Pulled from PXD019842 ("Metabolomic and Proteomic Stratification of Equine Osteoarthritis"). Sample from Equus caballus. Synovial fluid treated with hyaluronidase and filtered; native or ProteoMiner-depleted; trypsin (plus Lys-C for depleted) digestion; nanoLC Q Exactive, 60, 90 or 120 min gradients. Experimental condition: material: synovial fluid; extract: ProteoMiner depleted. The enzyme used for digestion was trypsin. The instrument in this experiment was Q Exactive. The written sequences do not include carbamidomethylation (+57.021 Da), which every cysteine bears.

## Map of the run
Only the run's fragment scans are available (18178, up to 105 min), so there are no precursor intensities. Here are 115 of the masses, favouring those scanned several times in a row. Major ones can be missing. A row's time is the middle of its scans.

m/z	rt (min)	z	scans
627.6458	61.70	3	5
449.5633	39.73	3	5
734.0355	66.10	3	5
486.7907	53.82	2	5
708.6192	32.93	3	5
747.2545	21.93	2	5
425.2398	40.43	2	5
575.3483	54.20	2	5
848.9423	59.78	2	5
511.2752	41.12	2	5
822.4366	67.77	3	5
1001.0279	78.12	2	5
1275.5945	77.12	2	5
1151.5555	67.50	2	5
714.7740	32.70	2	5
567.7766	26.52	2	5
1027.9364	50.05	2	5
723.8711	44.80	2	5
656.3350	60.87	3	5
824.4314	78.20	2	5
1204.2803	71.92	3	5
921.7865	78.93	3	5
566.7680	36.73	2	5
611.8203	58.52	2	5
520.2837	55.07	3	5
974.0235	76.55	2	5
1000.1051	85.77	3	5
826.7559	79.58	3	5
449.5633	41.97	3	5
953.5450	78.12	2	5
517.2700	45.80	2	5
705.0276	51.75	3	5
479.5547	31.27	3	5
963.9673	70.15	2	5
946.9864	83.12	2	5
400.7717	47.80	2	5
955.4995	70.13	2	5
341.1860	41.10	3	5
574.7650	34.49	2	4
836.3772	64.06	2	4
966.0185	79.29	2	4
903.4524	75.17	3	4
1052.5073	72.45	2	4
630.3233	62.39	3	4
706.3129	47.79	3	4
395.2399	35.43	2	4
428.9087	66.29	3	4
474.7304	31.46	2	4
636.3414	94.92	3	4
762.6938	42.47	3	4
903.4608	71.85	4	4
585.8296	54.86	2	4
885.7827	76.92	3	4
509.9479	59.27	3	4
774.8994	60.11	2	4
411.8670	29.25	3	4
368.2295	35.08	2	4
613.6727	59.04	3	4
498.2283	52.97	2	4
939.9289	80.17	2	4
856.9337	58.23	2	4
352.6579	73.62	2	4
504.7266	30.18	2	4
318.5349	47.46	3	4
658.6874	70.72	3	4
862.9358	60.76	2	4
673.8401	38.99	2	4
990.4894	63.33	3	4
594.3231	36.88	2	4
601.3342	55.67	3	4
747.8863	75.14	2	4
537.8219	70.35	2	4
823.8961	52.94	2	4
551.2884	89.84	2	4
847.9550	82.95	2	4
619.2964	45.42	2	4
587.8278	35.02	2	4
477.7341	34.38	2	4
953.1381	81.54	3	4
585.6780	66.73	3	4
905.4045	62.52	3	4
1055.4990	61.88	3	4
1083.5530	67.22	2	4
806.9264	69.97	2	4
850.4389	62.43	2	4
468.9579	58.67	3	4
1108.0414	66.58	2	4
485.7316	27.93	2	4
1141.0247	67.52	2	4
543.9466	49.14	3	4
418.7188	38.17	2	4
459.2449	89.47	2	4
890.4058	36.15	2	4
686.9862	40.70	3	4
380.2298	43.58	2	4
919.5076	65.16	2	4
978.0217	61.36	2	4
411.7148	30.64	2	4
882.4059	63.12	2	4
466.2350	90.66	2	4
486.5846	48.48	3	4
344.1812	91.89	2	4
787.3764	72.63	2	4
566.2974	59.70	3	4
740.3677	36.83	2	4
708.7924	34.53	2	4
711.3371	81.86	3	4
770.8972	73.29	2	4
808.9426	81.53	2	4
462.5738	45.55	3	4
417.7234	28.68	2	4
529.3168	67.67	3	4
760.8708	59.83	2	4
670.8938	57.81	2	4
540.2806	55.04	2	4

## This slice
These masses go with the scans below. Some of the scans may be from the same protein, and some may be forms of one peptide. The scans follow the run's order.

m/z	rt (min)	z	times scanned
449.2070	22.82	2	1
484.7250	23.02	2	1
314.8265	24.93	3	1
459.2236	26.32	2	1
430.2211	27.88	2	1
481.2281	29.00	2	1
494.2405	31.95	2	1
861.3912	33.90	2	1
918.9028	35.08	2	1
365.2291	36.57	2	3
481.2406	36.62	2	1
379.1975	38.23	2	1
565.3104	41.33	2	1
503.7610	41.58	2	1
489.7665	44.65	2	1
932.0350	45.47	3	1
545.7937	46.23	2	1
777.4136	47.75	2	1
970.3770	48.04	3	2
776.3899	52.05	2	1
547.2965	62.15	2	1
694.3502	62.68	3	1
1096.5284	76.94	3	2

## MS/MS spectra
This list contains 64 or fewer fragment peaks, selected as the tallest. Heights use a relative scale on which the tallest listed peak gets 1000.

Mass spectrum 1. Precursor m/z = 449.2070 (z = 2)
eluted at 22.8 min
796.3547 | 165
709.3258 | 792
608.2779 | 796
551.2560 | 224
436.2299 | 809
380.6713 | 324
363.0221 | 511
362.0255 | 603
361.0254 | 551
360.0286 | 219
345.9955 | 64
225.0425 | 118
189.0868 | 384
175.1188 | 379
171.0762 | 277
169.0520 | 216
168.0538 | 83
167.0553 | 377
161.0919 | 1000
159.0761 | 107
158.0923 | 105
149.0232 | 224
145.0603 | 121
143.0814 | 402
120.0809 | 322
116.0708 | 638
Marked peaks:
* 175.1188 = y1
* 436.2299 = y3
* 551.2560 = y4
* 608.2779 = y5
* 709.3258 = y6
* 796.3547 = y7
* 189.0868 = b2
* 158.0923 = y1-NH3
* 171.0762 = b2-H2O
* 161.0919 = a2
* 159.0761 = internal TG
* 120.0809 = Imm-F
Interpretation: TSTGDFNR
Posterior probability: 0.99

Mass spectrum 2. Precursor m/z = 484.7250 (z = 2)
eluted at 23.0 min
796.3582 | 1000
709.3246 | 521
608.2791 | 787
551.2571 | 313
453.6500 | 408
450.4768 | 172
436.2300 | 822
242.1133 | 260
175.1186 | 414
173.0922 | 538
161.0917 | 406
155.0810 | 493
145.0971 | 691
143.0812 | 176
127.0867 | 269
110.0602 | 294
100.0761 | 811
Relative to scan 1, the neutral mass is about 71.04 Da heavier. Recurring here: scan 1's y1, y3, y4, y5, y6 and y7.
Marked peaks:
* 175.1186 = y1
* 436.2300 = y3
* 551.2571 = y4
* 608.2791 = y5
* 709.3246 = y6
* 796.3582 = y7
* 173.0922 = b2
* 155.0810 = b2-H2O
* 242.1133 = b3-H2O
* 145.0971 = a2
Interpretation: ATSTGDFNR
Posterior probability: 0.99

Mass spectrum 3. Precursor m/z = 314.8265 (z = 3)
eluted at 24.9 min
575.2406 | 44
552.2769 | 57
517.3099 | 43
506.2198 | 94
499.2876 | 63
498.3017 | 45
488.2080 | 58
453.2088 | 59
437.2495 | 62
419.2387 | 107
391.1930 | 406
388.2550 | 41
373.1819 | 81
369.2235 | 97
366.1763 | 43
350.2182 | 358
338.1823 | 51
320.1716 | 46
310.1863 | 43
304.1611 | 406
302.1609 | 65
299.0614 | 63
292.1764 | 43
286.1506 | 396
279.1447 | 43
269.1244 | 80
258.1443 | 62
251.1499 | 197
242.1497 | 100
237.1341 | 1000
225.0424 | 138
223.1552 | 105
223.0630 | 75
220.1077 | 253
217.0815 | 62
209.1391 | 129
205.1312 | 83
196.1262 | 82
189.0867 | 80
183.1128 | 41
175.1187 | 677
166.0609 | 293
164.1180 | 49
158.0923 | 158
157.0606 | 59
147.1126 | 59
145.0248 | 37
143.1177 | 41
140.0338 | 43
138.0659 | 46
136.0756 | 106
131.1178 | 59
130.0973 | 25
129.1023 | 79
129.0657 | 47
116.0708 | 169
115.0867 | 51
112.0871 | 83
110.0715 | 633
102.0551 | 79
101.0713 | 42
Marked peaks:
* 175.1187 = y1
* 304.1611 = y2
* 391.1930 = y3
* 506.2198 = y4
* 237.1341 = b2
* 350.2182 = b3
* 437.2495 = b4
* 552.2769 = b5
* 158.0923 = y1-NH3
* 286.1506 = y2-H2O
* 373.1819 = y3-H2O
* 488.2080 = y4-H2O
* 575.2406 = y5-H2O
* 419.2387 = b4-H2O
* 209.1391 = a2
* 189.0867 = internal SE-CO
* 217.0815 = internal SE
* 223.1552 = internal HL-CO
* 251.1499 = internal HL
* 320.1716 = internal HLS-H2O
* 338.1823 = internal HLS
* 453.2088 = internal HLSD
* 102.0551 = Imm-E
* 110.0715 = Imm-H
* 112.0871 = Imm-R-NH3
Interpretation: VHLSDSER
Posterior probability: 0.99

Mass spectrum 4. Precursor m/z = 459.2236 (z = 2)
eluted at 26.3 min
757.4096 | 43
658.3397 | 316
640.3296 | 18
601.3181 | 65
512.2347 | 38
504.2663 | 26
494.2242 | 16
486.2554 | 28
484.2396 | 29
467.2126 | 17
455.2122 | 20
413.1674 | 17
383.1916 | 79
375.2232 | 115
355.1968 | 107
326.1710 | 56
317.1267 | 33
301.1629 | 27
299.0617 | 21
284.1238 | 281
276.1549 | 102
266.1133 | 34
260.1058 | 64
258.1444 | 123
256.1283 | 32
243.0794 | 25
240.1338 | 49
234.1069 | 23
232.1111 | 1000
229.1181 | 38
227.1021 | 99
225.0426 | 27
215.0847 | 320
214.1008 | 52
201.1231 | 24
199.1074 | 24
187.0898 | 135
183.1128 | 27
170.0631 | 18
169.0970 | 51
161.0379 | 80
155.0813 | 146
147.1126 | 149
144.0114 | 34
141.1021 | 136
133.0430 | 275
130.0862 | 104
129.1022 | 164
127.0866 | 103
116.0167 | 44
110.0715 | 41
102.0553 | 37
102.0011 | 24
Marked peaks:
* 147.1126 = y1
* 276.1549 = y2
* 375.2232 = y3
* 504.2663 = y4
* 601.3181 = y5
* 301.1629 = y5++
* 658.3397 = y6
* 757.4096 = y7
* 260.1058 = b2
* 317.1267 = b3
* 129.1022 = y1-H2O
* 130.0862 = y1-NH3
* 258.1444 = y2-H2O
* 486.2554 = y4-H2O
* 640.3296 = y6-H2O
* 133.0430 = a1
* 232.1111 = a2
* 127.0866 = internal GP-CO
* 155.0813 = internal GP
* 199.1074 = internal PE-CO
* 201.1231 = internal EV-CO
* 227.1021 = internal PE
* 229.1181 = internal EV
* 266.1133 = internal GPE-H2O
* 284.1238 = internal GPE
* 326.1710 = internal PEV
* 383.1916 = internal VGPE
* 455.2122 = internal PEVE
* 102.0553 = Imm-E
Interpretation: CVGPEVEK
Posterior probability: 0.99

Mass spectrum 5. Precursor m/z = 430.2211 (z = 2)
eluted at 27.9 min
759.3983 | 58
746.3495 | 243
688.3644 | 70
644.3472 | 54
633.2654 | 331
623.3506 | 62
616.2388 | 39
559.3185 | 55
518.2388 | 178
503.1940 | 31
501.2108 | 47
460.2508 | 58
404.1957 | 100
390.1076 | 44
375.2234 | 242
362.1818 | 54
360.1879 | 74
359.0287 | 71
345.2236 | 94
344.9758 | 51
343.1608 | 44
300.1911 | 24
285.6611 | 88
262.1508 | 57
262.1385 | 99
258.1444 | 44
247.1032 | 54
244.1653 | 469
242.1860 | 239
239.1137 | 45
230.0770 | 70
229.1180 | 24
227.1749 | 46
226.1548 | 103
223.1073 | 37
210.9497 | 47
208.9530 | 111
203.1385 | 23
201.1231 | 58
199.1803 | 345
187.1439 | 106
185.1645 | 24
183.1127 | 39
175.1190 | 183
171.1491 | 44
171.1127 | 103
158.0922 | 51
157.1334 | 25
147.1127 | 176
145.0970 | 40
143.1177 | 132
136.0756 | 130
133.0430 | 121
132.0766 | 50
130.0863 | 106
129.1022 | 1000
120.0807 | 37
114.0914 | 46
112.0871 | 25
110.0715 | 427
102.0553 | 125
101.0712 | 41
Marked peaks:
* 147.1127 = y1
* 244.1653 = y2
* 404.1957 = y3
* 518.2388 = y4
* 633.2654 = y5
* 746.3495 = y6
* 227.1749 = b2
* 129.1022 = y1-H2O
* 130.0863 = y1-NH3
* 226.1548 = y2-H2O
* 501.2108 = y4-NH3
* 616.2388 = y5-NH3
* 199.1803 = a2
* 343.1608 = internal LDN
* 390.1076 = internal DNC
* 503.1940 = internal LDNC
* 133.0430 = Imm-C(cam)
Interpretation: ILDNCPK
Posterior probability: 0.99

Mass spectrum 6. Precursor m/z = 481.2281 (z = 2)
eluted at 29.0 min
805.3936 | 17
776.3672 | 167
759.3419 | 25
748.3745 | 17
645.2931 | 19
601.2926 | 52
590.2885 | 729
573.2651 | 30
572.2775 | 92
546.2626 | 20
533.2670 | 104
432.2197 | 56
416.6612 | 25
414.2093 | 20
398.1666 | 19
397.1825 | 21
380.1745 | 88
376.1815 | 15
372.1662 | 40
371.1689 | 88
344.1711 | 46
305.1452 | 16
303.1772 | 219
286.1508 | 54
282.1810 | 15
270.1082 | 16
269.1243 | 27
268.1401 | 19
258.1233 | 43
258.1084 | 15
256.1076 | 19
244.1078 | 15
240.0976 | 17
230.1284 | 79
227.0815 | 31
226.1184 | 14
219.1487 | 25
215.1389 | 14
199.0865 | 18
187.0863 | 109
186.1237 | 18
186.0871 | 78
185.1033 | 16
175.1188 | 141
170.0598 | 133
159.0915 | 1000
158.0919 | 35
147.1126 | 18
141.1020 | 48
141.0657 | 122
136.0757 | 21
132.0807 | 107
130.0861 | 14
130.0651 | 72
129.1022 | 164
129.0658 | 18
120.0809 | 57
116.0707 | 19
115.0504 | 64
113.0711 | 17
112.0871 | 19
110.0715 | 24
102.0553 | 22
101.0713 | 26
Marked peaks:
* 175.1188 = y1
* 303.1772 = y2
* 432.2197 = y3
* 533.2670 = y4
* 590.2885 = y5
* 776.3672 = y6
* 115.0504 = b2
* 186.0871 = b3
* 372.1662 = b4
* 286.1508 = y2-NH3
* 414.2093 = y3-H2O
* 572.2775 = y5-H2O
* 573.2651 = y5-NH3
* 759.3419 = y6-NH3
* 380.1745 = y6-NH3++
* 158.0919 = a3
* 344.1711 = a4
* 129.0658 = internal GA
* 230.1284 = internal AW-CO
* 240.0976 = internal EQ-H2O
* 244.1078 = internal WG
* 258.1084 = internal EQ
* 258.1233 = internal AW
* 101.0713 = Imm-Q
* 102.0553 = Imm-E
* 112.0871 = Imm-R-NH3
* 159.0915 = Imm-W
Interpretation: GGAWGTEQR
Posterior probability: 0.99

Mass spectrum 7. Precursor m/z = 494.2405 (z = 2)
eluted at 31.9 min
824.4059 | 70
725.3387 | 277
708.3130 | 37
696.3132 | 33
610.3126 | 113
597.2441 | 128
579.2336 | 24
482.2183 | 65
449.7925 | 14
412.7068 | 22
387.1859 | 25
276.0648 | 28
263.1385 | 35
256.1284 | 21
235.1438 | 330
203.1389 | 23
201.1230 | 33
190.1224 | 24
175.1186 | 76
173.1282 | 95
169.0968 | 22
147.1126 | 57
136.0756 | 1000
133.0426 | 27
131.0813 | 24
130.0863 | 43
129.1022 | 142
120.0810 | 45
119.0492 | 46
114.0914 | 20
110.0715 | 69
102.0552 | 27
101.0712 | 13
Marked peaks:
* 147.1126 = y1
* 610.3126 = y4
* 725.3387 = y5
* 824.4059 = y6
* 412.7068 = y6++
* 263.1385 = b2
* 129.1022 = y1-H2O
* 130.0863 = y1-NH3
* 708.3130 = y5-NH3
* 235.1438 = a2
* 276.0648 = internal DC
* 579.2336 = internal DCFR
* 120.0810 = Imm-F
* 133.0426 = Imm-C(cam)
* 136.0756 = Imm-Y
Interpretation: YVDCFRK
Posterior probability: 0.95

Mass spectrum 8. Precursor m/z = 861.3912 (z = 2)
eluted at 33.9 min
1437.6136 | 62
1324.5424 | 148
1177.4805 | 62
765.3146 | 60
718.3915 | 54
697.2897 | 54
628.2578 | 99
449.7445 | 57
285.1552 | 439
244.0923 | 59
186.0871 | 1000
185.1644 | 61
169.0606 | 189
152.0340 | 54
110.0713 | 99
Marked peaks:
* 628.2578 = y5
* 765.3146 = y6
* 1324.5424 = y11
* 1437.6136 = y12
* 186.0871 = b2
* 285.1552 = b3
* 169.0606 = b2-NH3
* 244.0923 = internal NE
* 110.0713 = Imm-H
Interpretation: GQVINETSQHHDDLE
Posterior probability: 0.90

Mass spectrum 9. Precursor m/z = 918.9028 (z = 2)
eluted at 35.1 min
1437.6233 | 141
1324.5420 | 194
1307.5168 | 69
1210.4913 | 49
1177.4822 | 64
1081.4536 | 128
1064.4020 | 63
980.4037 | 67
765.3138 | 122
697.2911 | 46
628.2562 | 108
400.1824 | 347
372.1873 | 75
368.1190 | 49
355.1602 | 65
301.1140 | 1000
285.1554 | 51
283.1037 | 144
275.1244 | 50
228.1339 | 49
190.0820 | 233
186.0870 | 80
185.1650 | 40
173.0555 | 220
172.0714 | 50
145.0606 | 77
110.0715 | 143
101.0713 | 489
Relative to scan 8, the neutral mass is about 115.02 Da heavier. The peaks in common include that scan's y5, y6, y11 and y12. Shifted by that mass: scan 8's b2 to 301.1140 (b3 here), b3 to 400.1824 (b4 here).
Marked peaks:
* 628.2562 = y5
* 765.3138 = y6
* 980.4037 = y8
* 1081.4536 = y9
* 1210.4913 = y10
* 1324.5420 = y11
* 1437.6233 = y12
* 173.0555 = b2
* 301.1140 = b3
* 400.1824 = b4
* 1307.5168 = y11-NH3
* 283.1037 = b3-H2O
* 145.0606 = a2
* 372.1873 = a4
* 186.0870 = internal GQ
* 228.1339 = internal QV
* 275.1244 = internal HH
* 285.1554 = internal GQV
* 368.1190 = internal HDD
* 101.0713 = Imm-Q
* 110.0715 = Imm-H
Interpretation: DGQVINETSQHHDDLE
Posterior probability: 0.99

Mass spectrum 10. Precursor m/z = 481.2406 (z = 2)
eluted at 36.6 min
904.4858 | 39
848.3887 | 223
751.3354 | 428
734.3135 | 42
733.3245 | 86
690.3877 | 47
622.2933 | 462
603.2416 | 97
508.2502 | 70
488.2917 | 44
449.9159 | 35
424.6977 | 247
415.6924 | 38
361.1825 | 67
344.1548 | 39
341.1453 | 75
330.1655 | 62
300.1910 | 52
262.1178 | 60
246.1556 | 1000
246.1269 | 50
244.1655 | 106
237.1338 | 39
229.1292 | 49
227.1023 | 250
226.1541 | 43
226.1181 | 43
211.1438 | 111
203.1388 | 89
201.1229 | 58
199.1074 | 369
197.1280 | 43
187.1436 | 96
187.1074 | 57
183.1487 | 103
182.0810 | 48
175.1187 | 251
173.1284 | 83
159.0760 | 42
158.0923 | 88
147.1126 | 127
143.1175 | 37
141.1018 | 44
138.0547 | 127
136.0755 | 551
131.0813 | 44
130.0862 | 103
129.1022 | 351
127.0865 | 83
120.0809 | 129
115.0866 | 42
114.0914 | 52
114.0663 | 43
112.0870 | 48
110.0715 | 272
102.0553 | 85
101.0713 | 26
Marked peaks:
* 175.1187 = y1
* 246.1556 = y2
* 361.1825 = y3
* 508.2502 = y4
* 622.2933 = y5
* 751.3354 = y6
* 848.3887 = y7
* 424.6977 = y7++
* 211.1438 = b2
* 158.0923 = y1-NH3
* 229.1292 = y2-NH3
* 344.1548 = y3-NH3
* 733.3245 = y6-H2O
* 734.3135 = y6-NH3
* 415.6924 = y7-H2O++
* 183.1487 = a2
* 199.1074 = internal PE-CO
* 227.1023 = internal PE
* 262.1178 = internal NF
* 341.1453 = internal PEN
* 603.2416 = internal PENFD
* 102.0553 = Imm-E
* 112.0870 = Imm-R-NH3
* 120.0809 = Imm-F
Interpretation: LPENFDAR
Posterior probability: 0.99

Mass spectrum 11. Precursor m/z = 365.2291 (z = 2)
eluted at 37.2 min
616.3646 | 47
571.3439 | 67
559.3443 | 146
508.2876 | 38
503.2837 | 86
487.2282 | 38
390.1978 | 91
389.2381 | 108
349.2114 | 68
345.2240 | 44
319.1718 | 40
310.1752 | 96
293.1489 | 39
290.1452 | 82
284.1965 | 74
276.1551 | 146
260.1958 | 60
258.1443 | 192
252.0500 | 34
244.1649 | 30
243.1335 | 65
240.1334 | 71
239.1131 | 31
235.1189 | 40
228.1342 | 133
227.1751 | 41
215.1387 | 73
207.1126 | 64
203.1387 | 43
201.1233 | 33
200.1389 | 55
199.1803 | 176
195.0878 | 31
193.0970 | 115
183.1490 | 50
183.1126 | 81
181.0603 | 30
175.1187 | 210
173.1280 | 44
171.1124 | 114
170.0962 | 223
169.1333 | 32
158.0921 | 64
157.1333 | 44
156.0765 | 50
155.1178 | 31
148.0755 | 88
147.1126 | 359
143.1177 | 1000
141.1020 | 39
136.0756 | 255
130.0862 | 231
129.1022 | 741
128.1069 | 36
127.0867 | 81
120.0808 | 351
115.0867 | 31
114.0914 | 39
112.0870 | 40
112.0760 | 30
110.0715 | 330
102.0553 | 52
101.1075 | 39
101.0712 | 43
Marked peaks:
* 147.1126 = y1
* 260.1958 = y2
* 503.2837 = y5
* 616.3646 = y6
* 227.1751 = b2
* 129.1022 = y1-H2O
* 130.0862 = y1-NH3
* 199.1803 = a2
* 101.1075 = Imm-K
Interpretation: LLDGALK
Posterior probability: 0.35
Other contenders: LLGLGQ(+0.98)K [0.20]
More than one sequence is compatible with the scan.

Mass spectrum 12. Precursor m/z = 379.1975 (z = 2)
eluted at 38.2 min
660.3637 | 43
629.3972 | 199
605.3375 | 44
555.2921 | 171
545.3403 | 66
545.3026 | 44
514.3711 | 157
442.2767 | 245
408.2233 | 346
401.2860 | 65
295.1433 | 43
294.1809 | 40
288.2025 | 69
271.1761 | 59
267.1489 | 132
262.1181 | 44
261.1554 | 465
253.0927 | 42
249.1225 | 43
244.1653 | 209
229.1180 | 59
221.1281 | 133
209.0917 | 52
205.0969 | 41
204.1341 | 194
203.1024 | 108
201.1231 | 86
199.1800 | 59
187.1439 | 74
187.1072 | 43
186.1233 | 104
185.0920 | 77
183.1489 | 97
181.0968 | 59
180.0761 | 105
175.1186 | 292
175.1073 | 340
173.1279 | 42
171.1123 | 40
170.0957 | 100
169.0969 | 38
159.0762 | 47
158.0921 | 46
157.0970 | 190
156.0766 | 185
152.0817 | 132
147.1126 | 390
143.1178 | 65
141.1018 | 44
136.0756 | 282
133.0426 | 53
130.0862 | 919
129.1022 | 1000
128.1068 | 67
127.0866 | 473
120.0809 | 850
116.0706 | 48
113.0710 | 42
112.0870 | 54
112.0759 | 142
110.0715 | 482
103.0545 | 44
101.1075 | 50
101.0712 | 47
Marked peaks:
* 147.1126 = y1
* 204.1341 = y2
* 261.1554 = y3
* 408.2233 = y4
* 555.2921 = y5
* 203.1024 = b2
* 129.1022 = y1-H2O
* 130.0862 = y1-NH3
* 186.1233 = y2-H2O
* 187.1072 = y2-NH3
* 185.0920 = b2-H2O
* 175.1073 = a2
* 262.1181 = internal FGG
* 101.1075 = Imm-K
* 120.0809 = Imm-F
Interpretation: TTFFGGK
Posterior probability: 0.98

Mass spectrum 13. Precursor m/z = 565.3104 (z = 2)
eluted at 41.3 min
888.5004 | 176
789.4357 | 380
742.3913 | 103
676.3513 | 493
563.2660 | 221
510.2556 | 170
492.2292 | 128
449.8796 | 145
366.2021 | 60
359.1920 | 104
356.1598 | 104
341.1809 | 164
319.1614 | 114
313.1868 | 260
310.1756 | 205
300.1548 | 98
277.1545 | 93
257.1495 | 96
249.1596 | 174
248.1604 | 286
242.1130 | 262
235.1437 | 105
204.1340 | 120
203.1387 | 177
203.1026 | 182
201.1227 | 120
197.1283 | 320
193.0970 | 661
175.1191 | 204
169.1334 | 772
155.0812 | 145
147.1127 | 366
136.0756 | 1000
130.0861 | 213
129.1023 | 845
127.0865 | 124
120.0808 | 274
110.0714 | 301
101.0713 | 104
Marked peaks:
* 147.1127 = y1
* 248.1604 = y2
* 492.2292 = y4
* 563.2660 = y5
* 676.3513 = y6
* 789.4357 = y7
* 888.5004 = y8
* 242.1130 = b3
* 341.1809 = b4
* 129.1023 = y1-H2O
* 130.0861 = y1-NH3
* 359.1920 = y3-H2O
* 313.1868 = a4
* 300.1548 = internal LAD
Interpretation: SGPVILADETK
Posterior probability: 0.99

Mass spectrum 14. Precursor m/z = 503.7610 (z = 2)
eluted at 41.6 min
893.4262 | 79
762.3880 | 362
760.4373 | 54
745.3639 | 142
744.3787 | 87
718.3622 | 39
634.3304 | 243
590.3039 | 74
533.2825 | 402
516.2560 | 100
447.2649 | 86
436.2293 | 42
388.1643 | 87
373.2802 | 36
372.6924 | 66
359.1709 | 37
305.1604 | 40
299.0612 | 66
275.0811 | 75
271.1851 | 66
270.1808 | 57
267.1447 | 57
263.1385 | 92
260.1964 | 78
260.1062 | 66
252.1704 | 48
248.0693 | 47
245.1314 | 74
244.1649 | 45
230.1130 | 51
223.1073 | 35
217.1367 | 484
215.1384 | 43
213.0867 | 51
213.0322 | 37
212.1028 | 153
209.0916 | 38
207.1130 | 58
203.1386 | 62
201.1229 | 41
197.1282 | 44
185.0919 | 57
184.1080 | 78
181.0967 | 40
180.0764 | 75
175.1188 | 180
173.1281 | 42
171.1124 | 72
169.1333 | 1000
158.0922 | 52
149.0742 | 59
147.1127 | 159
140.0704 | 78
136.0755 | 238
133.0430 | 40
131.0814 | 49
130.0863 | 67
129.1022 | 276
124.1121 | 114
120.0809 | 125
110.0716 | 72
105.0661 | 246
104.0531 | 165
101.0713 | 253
Marked peaks:
* 175.1188 = y1
* 436.2293 = y3
* 533.2825 = y4
* 267.1447 = y4++
* 634.3304 = y5
* 762.3880 = y6
* 893.4262 = y7
* 245.1314 = b2
* 158.0922 = y1-NH3
* 305.1604 = y2-NH3
* 516.2560 = y4-NH3
* 744.3787 = y6-H2O
* 745.3639 = y6-NH3
* 372.6924 = y6-H2O++
* 217.1367 = a2
* 359.1709 = internal PNF
* 101.0713 = Imm-Q
* 104.0531 = Imm-M
* 120.0809 = Imm-F
Interpretation: LMQTPNFR
Posterior probability: 0.99

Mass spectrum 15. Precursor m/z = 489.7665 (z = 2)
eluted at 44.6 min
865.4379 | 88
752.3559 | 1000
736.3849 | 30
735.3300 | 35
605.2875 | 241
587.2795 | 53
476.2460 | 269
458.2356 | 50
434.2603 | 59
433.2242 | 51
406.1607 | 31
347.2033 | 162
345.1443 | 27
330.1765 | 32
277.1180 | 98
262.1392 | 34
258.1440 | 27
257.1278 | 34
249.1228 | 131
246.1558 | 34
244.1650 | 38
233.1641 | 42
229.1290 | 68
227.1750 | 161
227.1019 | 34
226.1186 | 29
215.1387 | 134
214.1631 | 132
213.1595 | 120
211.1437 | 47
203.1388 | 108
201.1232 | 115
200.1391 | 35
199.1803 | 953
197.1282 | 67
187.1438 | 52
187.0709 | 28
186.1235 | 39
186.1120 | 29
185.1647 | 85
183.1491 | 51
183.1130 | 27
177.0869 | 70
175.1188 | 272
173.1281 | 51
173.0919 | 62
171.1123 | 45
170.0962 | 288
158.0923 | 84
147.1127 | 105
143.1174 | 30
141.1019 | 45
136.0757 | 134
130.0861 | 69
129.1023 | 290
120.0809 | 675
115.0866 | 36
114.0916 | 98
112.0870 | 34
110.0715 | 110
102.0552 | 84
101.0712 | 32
Marked peaks:
* 175.1188 = y1
* 246.1558 = y2
* 347.2033 = y3
* 476.2460 = y4
* 605.2875 = y5
* 752.3559 = y6
* 865.4379 = y7
* 433.2242 = y7++
* 227.1750 = b2
* 158.0923 = y1-NH3
* 229.1290 = y2-NH3
* 330.1765 = y3-NH3
* 458.2356 = y4-H2O
* 587.2795 = y5-H2O
* 735.3300 = y6-NH3
* 199.1803 = a2
* 173.0919 = internal TA
* 249.1228 = internal FE-CO
* 277.1180 = internal FE
* 406.1607 = internal FEE
* 102.0552 = Imm-E
* 112.0870 = Imm-R-NH3
* 120.0809 = Imm-F
Interpretation: LIFEETAR
Posterior probability: 0.99

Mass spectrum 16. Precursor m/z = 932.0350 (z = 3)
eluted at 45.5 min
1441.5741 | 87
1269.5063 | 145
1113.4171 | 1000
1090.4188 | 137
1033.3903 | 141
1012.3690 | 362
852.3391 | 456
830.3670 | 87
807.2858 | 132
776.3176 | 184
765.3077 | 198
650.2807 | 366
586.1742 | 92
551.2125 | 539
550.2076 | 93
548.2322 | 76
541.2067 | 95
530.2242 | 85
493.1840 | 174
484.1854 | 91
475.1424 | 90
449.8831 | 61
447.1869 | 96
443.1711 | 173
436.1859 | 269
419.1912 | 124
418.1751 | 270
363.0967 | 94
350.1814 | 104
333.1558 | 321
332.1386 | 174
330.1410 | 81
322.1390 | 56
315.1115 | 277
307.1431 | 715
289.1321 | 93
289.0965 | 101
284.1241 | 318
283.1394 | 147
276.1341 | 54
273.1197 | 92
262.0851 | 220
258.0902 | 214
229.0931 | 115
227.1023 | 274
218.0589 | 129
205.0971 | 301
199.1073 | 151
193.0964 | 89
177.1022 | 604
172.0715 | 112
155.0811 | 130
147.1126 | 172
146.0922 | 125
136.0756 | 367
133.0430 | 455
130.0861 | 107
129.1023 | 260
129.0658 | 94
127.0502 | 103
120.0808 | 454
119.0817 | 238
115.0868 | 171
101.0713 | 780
Marked peaks:
* 147.1126 = y1
* 307.1431 = y2
* 436.1859 = y3
* 551.2125 = y4
* 650.2807 = y5
* 765.3077 = y6
* 852.3391 = y7
* 1012.3690 = y8
* 1113.4171 = y9
* 1269.5063 = y11
* 205.0971 = b2
* 333.1558 = b3
* 493.1840 = b4
* 550.2076 = b5
* 807.2858 = b7
* 1033.3903 = b9
* 129.1023 = y1-H2O
* 130.0861 = y1-NH3
* 289.1321 = y2-H2O
* 418.1751 = y3-H2O
* 177.1022 = a2
* 155.0811 = internal GP
* 172.0715 = internal GN
* 199.1073 = internal PE-CO
* 218.0589 = internal CG
* 227.1023 = internal PE
* 229.0931 = internal GNG
* 258.0902 = internal PC
* 262.0851 = internal TC
* 273.1197 = internal TGN
* 276.1341 = internal FQ
* 284.1241 = internal PEG
* 289.0965 = internal QC
* 315.1115 = internal CGP
* 322.1390 = internal GYT
* 330.1410 = internal TGNG
* 363.0967 = internal CSD
* 443.1711 = internal QCGP
* 447.1869 = internal PEGY
* 475.1424 = internal CGPC
* 484.1854 = internal PCPE
* 541.2067 = internal PCPEG
* 548.2322 = internal PEGYT
* 101.0713 = Imm-Q
* 120.0808 = Imm-F
* 133.0430 = Imm-C(cam)
* 136.0756 = Imm-Y
Interpretation: GFQCGPCPEGYTGNGVTCSDVDECK
Posterior probability: 0.99

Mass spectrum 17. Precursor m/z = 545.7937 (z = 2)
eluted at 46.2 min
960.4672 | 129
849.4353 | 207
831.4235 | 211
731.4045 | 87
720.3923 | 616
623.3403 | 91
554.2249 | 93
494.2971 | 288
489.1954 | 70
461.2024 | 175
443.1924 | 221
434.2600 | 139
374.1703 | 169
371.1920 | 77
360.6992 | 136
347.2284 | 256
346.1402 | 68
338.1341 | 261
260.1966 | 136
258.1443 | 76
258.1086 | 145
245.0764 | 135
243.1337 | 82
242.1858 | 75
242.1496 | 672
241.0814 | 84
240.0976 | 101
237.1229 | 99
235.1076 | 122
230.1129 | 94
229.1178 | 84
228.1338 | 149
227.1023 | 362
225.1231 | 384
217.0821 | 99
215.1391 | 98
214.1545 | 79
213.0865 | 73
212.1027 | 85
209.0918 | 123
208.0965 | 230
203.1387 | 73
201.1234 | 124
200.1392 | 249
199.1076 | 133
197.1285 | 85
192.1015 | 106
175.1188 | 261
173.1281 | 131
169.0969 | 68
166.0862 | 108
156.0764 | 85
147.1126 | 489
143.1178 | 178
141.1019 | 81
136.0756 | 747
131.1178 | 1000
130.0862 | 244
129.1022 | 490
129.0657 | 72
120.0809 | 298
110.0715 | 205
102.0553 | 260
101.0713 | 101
Marked peaks:
* 147.1126 = y1
* 260.1966 = y2
* 347.2284 = y3
* 494.2971 = y4
* 623.3403 = y5
* 720.3923 = y6
* 360.6992 = y6++
* 849.4353 = y7
* 242.1496 = b2
* 371.1920 = b3
* 129.1022 = y1-H2O
* 130.0862 = y1-NH3
* 242.1858 = y2-H2O
* 831.4235 = y7-H2O
* 960.4672 = y8-NH3
* 225.1231 = b2-NH3
* 214.1545 = a2
* 374.1703 = internal PEF
* 461.2024 = internal PEFS
* 101.0713 = Imm-Q
* 102.0553 = Imm-E
* 120.0809 = Imm-F
Interpretation: LQEPEFSIK
Posterior probability: 0.99

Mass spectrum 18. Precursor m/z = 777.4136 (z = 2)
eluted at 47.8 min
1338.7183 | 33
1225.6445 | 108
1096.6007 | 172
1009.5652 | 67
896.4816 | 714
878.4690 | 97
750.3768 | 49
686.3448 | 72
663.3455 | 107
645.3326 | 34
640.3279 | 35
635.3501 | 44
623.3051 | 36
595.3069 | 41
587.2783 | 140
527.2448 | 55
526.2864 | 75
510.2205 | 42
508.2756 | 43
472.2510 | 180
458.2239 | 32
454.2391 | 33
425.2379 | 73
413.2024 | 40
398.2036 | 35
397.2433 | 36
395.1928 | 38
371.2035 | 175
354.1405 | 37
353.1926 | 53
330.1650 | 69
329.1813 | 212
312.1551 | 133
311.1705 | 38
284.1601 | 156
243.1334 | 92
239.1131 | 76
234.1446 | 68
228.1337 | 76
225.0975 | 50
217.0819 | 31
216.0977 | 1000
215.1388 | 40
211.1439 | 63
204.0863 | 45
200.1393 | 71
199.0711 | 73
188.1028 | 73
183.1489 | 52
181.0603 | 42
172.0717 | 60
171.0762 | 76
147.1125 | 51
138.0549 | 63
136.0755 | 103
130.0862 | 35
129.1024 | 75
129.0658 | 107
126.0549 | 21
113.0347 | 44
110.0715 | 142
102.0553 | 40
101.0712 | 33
Marked peaks:
* 147.1125 = y1
* 234.1446 = y2
* 371.2035 = y3
* 472.2510 = y4
* 587.2783 = y5
* 686.3448 = y6
* 896.4816 = y8
* 1009.5652 = y9
* 1096.6007 = y10
* 1225.6445 = y11
* 1338.7183 = y12
* 216.0977 = b2
* 329.1813 = b3
* 458.2239 = b4
* 129.1024 = y1-H2O
* 130.0862 = y1-NH3
* 353.1926 = y3-H2O
* 454.2391 = y4-H2O
* 878.4690 = y8-H2O
* 199.0711 = b2-NH3
* 311.1705 = b3-H2O
* 312.1551 = b3-NH3
* 527.2448 = b5-H2O
* 640.3279 = b6-H2O
* 188.1028 = a2
* 183.1489 = internal LP-CO
* 200.1393 = internal NL-CO
* 211.1439 = internal LP
* 215.1388 = internal LE-CO
* 217.0819 = internal ES
* 225.0975 = internal HS
* 228.1337 = internal NL
* 239.1131 = internal TH
* 243.1334 = internal LE
* 330.1650 = internal LES
* 354.1405 = internal DTH
* 425.2379 = internal PLVD
* 526.2864 = internal PLVDT
* 663.3455 = internal PLVDTH
* 102.0553 = Imm-E
* 110.0715 = Imm-H
Interpretation: TNLESLPLVDTHSK
Posterior probability: 0.99

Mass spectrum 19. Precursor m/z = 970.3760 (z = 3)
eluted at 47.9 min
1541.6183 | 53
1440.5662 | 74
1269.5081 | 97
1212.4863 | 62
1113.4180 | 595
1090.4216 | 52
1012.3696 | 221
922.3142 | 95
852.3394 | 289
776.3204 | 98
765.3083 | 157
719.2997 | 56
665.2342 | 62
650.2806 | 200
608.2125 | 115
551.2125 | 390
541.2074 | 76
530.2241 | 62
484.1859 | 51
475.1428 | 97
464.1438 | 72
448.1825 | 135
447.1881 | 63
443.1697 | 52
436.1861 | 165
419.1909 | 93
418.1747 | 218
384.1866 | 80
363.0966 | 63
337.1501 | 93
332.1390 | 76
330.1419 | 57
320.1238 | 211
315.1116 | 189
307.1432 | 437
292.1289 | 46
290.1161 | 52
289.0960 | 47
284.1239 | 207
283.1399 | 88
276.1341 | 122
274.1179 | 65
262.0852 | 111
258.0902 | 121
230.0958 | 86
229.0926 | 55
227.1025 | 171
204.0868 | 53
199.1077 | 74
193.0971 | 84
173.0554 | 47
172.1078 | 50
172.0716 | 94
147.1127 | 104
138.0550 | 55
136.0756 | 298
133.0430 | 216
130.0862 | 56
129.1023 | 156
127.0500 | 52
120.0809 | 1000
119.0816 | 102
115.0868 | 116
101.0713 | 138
Relative to scan 16, this peptide measures about 115.02 Da heavier. The peaks in common include that scan's y3, y4, y5, y6, y7, y8, y9 and y11. Moved by the same mass: that scan's b2 to 320.1238 (b3 here), b3 to 448.1825 (b4 here), b4 to 608.2125 (b5 here), b5 to 665.2342 (b6 here), b7 to 922.3142 (b8 here).
Marked peaks:
* 147.1127 = y1
* 307.1432 = y2
* 436.1861 = y3
* 551.2125 = y4
* 650.2806 = y5
* 765.3083 = y6
* 852.3394 = y7
* 1012.3696 = y8
* 1113.4180 = y9
* 1212.4863 = y10
* 1269.5081 = y11
* 1440.5662 = y13
* 1541.6183 = y14
* 173.0554 = b2
* 320.1238 = b3
* 448.1825 = b4
* 608.2125 = b5
* 665.2342 = b6
* 922.3142 = b8
* 129.1023 = y1-H2O
* 130.0862 = y1-NH3
* 290.1161 = y2-NH3
* 418.1747 = y3-H2O
* 292.1289 = a3
* 172.0716 = internal GN
* 199.1077 = internal PE-CO
* 227.1025 = internal PE
* 229.0926 = internal GNG
* 230.0958 = internal PC-CO
* 258.0902 = internal PC
* 262.0852 = internal TC
* 276.1341 = internal FQ
* 284.1239 = internal PEG
* 289.0960 = internal QC
* 315.1116 = internal CGP
* 330.1419 = internal TGNG
* 363.0966 = internal CSD
* 443.1697 = internal QCGP
* 447.1881 = internal PEGY
* 464.1438 = internal TCSD
* 475.1428 = internal CGPC
* 484.1859 = internal PCPE
* 541.2074 = internal PCPEG
* 101.0713 = Imm-Q
* 120.0809 = Imm-F
* 133.0430 = Imm-C(cam)
* 136.0756 = Imm-Y
Interpretation: DGFQCGPCPEGYTGNGVTCSDVDECK
Posterior probability: 0.99

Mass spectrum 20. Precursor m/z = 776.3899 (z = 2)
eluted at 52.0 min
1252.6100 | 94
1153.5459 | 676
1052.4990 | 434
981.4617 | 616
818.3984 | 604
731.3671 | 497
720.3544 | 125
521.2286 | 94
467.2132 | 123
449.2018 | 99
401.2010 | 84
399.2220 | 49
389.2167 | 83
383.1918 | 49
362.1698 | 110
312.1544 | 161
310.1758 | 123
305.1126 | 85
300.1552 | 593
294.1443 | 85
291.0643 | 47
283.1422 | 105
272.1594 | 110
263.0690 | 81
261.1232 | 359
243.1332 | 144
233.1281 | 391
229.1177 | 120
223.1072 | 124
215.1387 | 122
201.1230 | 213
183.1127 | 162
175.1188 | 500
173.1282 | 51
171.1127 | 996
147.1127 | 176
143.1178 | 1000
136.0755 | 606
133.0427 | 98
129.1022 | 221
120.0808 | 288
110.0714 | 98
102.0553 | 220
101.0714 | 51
Marked peaks:
* 175.1188 = y1
* 521.2286 = y5
* 731.3671 = y7
* 818.3984 = y8
* 981.4617 = y9
* 1052.4990 = y10
* 1153.5459 = y11
* 1252.6100 = y12
* 171.1127 = b2
* 300.1552 = b3
* 399.2220 = b4
* 143.1178 = a2
* 272.1594 = a3
* 173.1282 = internal VT-CO
* 183.1127 = internal VT-H2O
* 201.1230 = internal VT
* 215.1387 = internal LE-CO
* 229.1177 = internal EV
* 243.1332 = internal LE
* 401.2010 = internal EVTA
* 102.0553 = Imm-E
* 136.0755 = Imm-Y
Interpretation: GLEVTAYSPLGSSDR
Posterior probability: 0.99

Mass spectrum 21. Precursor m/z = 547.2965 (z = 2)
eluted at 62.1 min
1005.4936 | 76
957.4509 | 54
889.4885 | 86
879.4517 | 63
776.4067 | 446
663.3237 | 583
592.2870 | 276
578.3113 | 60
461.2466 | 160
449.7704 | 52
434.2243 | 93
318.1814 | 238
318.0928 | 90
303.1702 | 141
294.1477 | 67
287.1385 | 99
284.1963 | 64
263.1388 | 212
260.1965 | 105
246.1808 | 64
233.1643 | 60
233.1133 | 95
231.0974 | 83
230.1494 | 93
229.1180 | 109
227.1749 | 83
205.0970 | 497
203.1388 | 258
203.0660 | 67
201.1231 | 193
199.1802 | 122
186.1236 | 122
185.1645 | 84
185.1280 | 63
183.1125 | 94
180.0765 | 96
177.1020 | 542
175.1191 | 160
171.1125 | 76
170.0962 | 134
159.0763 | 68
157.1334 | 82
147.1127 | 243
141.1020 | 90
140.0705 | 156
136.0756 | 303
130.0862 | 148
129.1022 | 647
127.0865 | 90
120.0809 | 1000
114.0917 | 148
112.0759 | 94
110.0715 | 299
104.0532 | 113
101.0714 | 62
Marked peaks:
* 175.1191 = y1
* 461.2466 = y4
* 592.2870 = y5
* 663.3237 = y6
* 776.4067 = y7
* 889.4885 = y8
* 205.0970 = b2
* 318.1814 = b3
* 177.1020 = a2
* 157.1334 = internal LA-CO
* 185.1280 = internal LA
* 199.1802 = internal LL-CO
* 227.1749 = internal LL
* 101.0714 = Imm-Q
* 104.0532 = Imm-M
* 120.0809 = Imm-F
Interpretation: GFLLAMTQGR
Posterior probability: 0.99

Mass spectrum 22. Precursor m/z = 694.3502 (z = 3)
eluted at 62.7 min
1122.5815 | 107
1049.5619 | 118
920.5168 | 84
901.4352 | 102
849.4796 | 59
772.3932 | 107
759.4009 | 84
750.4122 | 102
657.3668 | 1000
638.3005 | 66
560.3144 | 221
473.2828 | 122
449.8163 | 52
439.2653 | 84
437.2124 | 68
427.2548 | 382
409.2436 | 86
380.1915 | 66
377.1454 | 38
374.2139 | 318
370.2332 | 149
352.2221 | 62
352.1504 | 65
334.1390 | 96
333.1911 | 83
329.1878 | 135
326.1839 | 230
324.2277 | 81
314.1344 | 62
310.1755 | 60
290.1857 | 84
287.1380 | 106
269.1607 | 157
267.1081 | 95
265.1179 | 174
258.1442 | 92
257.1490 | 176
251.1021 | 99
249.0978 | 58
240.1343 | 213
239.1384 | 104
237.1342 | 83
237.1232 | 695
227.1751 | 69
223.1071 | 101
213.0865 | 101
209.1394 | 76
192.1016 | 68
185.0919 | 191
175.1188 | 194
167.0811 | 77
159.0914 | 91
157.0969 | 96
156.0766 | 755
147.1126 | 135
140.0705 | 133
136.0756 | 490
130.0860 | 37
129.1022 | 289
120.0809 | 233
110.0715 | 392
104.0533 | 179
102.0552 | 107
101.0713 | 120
Marked peaks:
* 175.1188 = y1
* 374.2139 = y4
* 473.2828 = y5
* 560.3144 = y6
* 657.3668 = y7
* 329.1878 = y7++
* 772.3932 = y8
* 901.4352 = y9
* 258.1442 = b3
* 750.4122 = b7
* 849.4796 = b8
* 920.5168 = b9
* 1049.5619 = b10
* 240.1343 = b3-H2O
* 380.1915 = internal LEH
* 437.2124 = internal EHVA
* 102.0552 = Imm-E
* 104.0533 = Imm-M
* 110.0715 = Imm-H
Interpretation: GSILLEHVAEMEDPSVGAAR
Posterior probability: 0.99

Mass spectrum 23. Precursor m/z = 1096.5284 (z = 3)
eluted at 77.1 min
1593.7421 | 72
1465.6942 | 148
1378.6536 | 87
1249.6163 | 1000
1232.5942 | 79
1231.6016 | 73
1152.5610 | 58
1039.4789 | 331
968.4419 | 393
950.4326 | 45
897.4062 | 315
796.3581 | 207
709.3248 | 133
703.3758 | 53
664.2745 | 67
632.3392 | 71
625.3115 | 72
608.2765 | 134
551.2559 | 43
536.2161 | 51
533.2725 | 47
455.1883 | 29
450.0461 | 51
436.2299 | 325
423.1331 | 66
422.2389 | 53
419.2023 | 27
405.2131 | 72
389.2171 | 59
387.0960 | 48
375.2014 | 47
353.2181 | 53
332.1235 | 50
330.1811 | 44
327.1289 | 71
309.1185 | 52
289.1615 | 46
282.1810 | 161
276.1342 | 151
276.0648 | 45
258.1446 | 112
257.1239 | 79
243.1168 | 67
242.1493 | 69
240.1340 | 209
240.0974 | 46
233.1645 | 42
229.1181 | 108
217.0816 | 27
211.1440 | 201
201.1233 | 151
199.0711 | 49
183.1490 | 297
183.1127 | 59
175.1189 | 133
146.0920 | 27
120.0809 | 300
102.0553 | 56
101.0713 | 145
Against scan 2, the neutral mass is about 2319.13 Da heavier. The peaks in common include scan 2's y1, y3, y4, y5, y6 and y7.
Marked peaks:
* 175.1189 = y1
* 289.1615 = y2
* 436.2299 = y3
* 551.2559 = y4
* 276.1342 = y4++
* 608.2765 = y5
* 709.3248 = y6
* 796.3581 = y7
* 897.4062 = y8
* 968.4419 = y9
* 1039.4789 = y10
* 1152.5610 = y11
* 1249.6163 = y12
* 625.3115 = y12++
* 1378.6536 = y13
* 1465.6942 = y14
* 1593.7421 = y15
* 258.1446 = b3
* 405.2131 = b4
* 533.2725 = b5
* 632.3392 = b6
* 703.3758 = b7
* 419.2023 = y3-NH3
* 950.4326 = y9-H2O
* 1231.6016 = y12-H2O
* 1232.5942 = y12-NH3
* 240.1340 = b3-H2O
* 183.1127 = internal SL-H2O
* 183.1490 = internal PL-CO
* 199.0711 = internal SE-H2O
* 201.1233 = internal SL
* 211.1440 = internal PL
* 217.0816 = internal SE
* 242.1493 = internal LQ
* 257.1239 = internal QQ
* 276.0648 = internal DC
* 282.1810 = internal PLA
* 353.2181 = internal PLAA
* 375.2014 = internal FQV
* 389.2171 = internal LFQ
* 423.1331 = internal DCF
* 536.2161 = internal DCFL
* 101.0713 = Imm-Q
* 102.0553 = Imm-E
* 120.0809 = Imm-F
Interpretation: GSLFQVASLQDCFLQQSEPLAATSTGDFNR
Posterior probability: 0.99

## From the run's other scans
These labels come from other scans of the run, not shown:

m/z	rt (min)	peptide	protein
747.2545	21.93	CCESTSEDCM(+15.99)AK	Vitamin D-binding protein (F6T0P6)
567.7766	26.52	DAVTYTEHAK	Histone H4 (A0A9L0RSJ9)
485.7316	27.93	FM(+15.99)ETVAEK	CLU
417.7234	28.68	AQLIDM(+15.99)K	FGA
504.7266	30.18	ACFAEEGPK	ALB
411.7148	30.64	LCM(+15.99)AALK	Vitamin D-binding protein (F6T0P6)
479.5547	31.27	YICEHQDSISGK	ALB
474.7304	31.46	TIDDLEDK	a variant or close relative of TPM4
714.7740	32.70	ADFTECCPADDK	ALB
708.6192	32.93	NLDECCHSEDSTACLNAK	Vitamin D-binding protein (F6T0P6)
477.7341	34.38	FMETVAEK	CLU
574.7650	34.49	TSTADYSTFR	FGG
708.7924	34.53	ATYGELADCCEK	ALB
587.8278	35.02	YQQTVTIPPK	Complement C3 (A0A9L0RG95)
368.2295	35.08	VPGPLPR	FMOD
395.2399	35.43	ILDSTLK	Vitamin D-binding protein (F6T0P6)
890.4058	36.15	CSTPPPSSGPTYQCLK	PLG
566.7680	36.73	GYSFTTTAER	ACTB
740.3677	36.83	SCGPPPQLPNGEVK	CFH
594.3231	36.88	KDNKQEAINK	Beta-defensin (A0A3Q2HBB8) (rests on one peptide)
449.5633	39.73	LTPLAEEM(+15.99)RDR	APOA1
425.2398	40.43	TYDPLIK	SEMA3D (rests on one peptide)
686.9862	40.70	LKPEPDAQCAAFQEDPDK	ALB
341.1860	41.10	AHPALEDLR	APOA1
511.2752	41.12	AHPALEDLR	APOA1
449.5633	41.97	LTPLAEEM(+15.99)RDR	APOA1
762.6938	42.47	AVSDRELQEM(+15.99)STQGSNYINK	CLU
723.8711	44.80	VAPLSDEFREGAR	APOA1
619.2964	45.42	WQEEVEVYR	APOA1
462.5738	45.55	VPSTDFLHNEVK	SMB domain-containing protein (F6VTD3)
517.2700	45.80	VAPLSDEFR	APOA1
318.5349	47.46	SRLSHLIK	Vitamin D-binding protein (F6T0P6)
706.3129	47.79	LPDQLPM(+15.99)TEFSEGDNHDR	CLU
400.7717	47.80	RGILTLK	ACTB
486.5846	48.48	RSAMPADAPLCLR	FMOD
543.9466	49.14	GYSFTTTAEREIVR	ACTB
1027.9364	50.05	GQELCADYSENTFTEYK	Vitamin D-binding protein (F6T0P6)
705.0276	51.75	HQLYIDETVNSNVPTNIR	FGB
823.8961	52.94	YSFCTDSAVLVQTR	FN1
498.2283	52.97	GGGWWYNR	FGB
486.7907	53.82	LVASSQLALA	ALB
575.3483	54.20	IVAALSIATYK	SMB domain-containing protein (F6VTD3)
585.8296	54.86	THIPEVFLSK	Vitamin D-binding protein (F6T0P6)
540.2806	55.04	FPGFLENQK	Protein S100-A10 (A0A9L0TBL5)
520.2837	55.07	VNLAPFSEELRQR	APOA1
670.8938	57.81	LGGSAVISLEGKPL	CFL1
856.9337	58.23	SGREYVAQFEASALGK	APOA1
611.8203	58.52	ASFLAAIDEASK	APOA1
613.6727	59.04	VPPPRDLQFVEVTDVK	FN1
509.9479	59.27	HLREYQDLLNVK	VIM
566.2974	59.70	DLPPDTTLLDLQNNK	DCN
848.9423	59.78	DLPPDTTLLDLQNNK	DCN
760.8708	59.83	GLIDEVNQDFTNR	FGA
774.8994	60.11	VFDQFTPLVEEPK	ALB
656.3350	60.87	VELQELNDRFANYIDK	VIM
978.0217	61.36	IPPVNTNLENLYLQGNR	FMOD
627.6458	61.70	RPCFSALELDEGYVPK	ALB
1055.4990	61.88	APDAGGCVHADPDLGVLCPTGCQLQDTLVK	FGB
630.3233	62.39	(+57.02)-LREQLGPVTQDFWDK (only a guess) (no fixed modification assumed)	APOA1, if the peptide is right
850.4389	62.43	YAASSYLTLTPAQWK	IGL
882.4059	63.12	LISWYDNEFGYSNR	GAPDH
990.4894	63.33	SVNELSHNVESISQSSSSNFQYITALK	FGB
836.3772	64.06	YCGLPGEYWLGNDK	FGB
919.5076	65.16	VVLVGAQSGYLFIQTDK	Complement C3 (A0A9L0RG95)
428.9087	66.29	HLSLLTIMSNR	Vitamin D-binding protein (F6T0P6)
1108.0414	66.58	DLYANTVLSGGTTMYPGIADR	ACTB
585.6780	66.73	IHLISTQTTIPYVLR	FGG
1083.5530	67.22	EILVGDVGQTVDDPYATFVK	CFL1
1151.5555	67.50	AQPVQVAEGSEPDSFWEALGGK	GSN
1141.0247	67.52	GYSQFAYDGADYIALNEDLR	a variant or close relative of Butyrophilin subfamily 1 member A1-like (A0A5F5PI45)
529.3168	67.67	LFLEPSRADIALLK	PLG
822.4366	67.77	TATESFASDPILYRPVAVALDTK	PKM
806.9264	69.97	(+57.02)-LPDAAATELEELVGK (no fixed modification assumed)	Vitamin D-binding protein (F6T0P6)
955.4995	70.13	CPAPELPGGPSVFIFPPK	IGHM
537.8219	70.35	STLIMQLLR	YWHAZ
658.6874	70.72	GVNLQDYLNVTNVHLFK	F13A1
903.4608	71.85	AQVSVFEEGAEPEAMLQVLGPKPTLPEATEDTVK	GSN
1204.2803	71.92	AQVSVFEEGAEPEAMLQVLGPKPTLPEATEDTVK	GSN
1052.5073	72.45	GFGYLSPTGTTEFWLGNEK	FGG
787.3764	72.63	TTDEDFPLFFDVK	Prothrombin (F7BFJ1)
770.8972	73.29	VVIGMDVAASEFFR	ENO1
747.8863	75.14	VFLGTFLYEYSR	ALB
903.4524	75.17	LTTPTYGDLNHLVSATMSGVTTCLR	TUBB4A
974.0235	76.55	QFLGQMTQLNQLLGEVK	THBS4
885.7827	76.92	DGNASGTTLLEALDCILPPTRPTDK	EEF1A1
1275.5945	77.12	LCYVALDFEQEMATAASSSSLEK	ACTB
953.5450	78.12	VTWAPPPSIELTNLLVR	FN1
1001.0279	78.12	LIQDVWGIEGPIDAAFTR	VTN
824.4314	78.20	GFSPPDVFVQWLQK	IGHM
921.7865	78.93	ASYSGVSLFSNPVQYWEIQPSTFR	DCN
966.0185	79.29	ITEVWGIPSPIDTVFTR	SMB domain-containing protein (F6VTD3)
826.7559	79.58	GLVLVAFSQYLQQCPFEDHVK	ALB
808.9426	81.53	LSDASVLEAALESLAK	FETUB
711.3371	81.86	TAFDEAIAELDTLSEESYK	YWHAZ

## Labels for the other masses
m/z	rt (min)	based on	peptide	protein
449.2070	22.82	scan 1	TSTGDFNR	THBS4
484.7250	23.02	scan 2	ATSTGDFNR	THBS4
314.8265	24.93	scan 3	VHLSDSER	SDC2
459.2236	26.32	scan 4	CVGPEVEK	PGK1
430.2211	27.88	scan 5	ILDNCPK	THBS4
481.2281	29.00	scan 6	GGAWGTEQR	Galectin (A0A9L0STW5)
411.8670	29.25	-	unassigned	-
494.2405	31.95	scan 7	YVDCFRK	HNMT
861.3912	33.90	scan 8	GQVINETSQHHDDLE	VIM
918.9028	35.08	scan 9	DGQVINETSQHHDDLE	VIM
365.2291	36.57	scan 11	LLDGALK (only a guess)	-
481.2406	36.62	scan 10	LPENFDAR	CTSB
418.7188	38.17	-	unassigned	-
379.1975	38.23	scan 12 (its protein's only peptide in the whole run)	TTFFGGK	GSTO1 (rests on one peptide)
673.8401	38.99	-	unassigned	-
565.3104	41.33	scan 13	SGPVILADETK	ARFIP1
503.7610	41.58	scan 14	LMQTPNFR	GPD1
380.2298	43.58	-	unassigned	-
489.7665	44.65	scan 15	LIFEETAR	MAPK1
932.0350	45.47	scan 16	GFQCGPCPEGYTGNGVTCSDVDECK	THBS4
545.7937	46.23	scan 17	LQEPEFSIK	HNMT
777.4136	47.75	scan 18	TNLESLPLVDTHSK	VIM
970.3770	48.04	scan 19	DGFQCGPCPEGYTGNGVTCSDVDECK	THBS4
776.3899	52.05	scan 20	GLEVTAYSPLGSSDR	AKR1A1
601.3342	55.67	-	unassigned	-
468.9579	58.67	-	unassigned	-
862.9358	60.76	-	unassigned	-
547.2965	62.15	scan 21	GFLLAMTQGR	NAGK
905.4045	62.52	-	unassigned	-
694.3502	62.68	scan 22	GSILLEHVAEMEDPSVGAAR	HK3
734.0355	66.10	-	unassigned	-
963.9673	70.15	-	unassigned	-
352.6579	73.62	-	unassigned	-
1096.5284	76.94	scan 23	GSLFQVASLQDCFLQQSEPLAATSTGDFNR	THBS4
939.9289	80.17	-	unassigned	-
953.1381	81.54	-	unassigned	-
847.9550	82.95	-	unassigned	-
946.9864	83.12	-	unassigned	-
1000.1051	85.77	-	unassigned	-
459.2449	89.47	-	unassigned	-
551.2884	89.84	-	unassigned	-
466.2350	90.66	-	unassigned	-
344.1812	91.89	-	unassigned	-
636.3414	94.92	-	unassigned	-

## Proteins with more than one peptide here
- Scans 1, 2, 5, 16, 19 and 23: 6 peptides of Thrombospondin-4 (THBS4, F7E0P3). These scans cover residues 192-221, 306-331 and 578-584 of its 961 residues.
- Scans 7 and 17: 2 peptides of Histamine N-methyltransferase (HNMT, F7ATK9). These scans cover residues 15-21 and 266-274 of its 292 residues.
- Scans 8, 9 and 18: 3 peptides of Vimentin (VIM, A0A3Q2HXD5). These scans cover residues 417-430 and 442-457 of its 457 residues.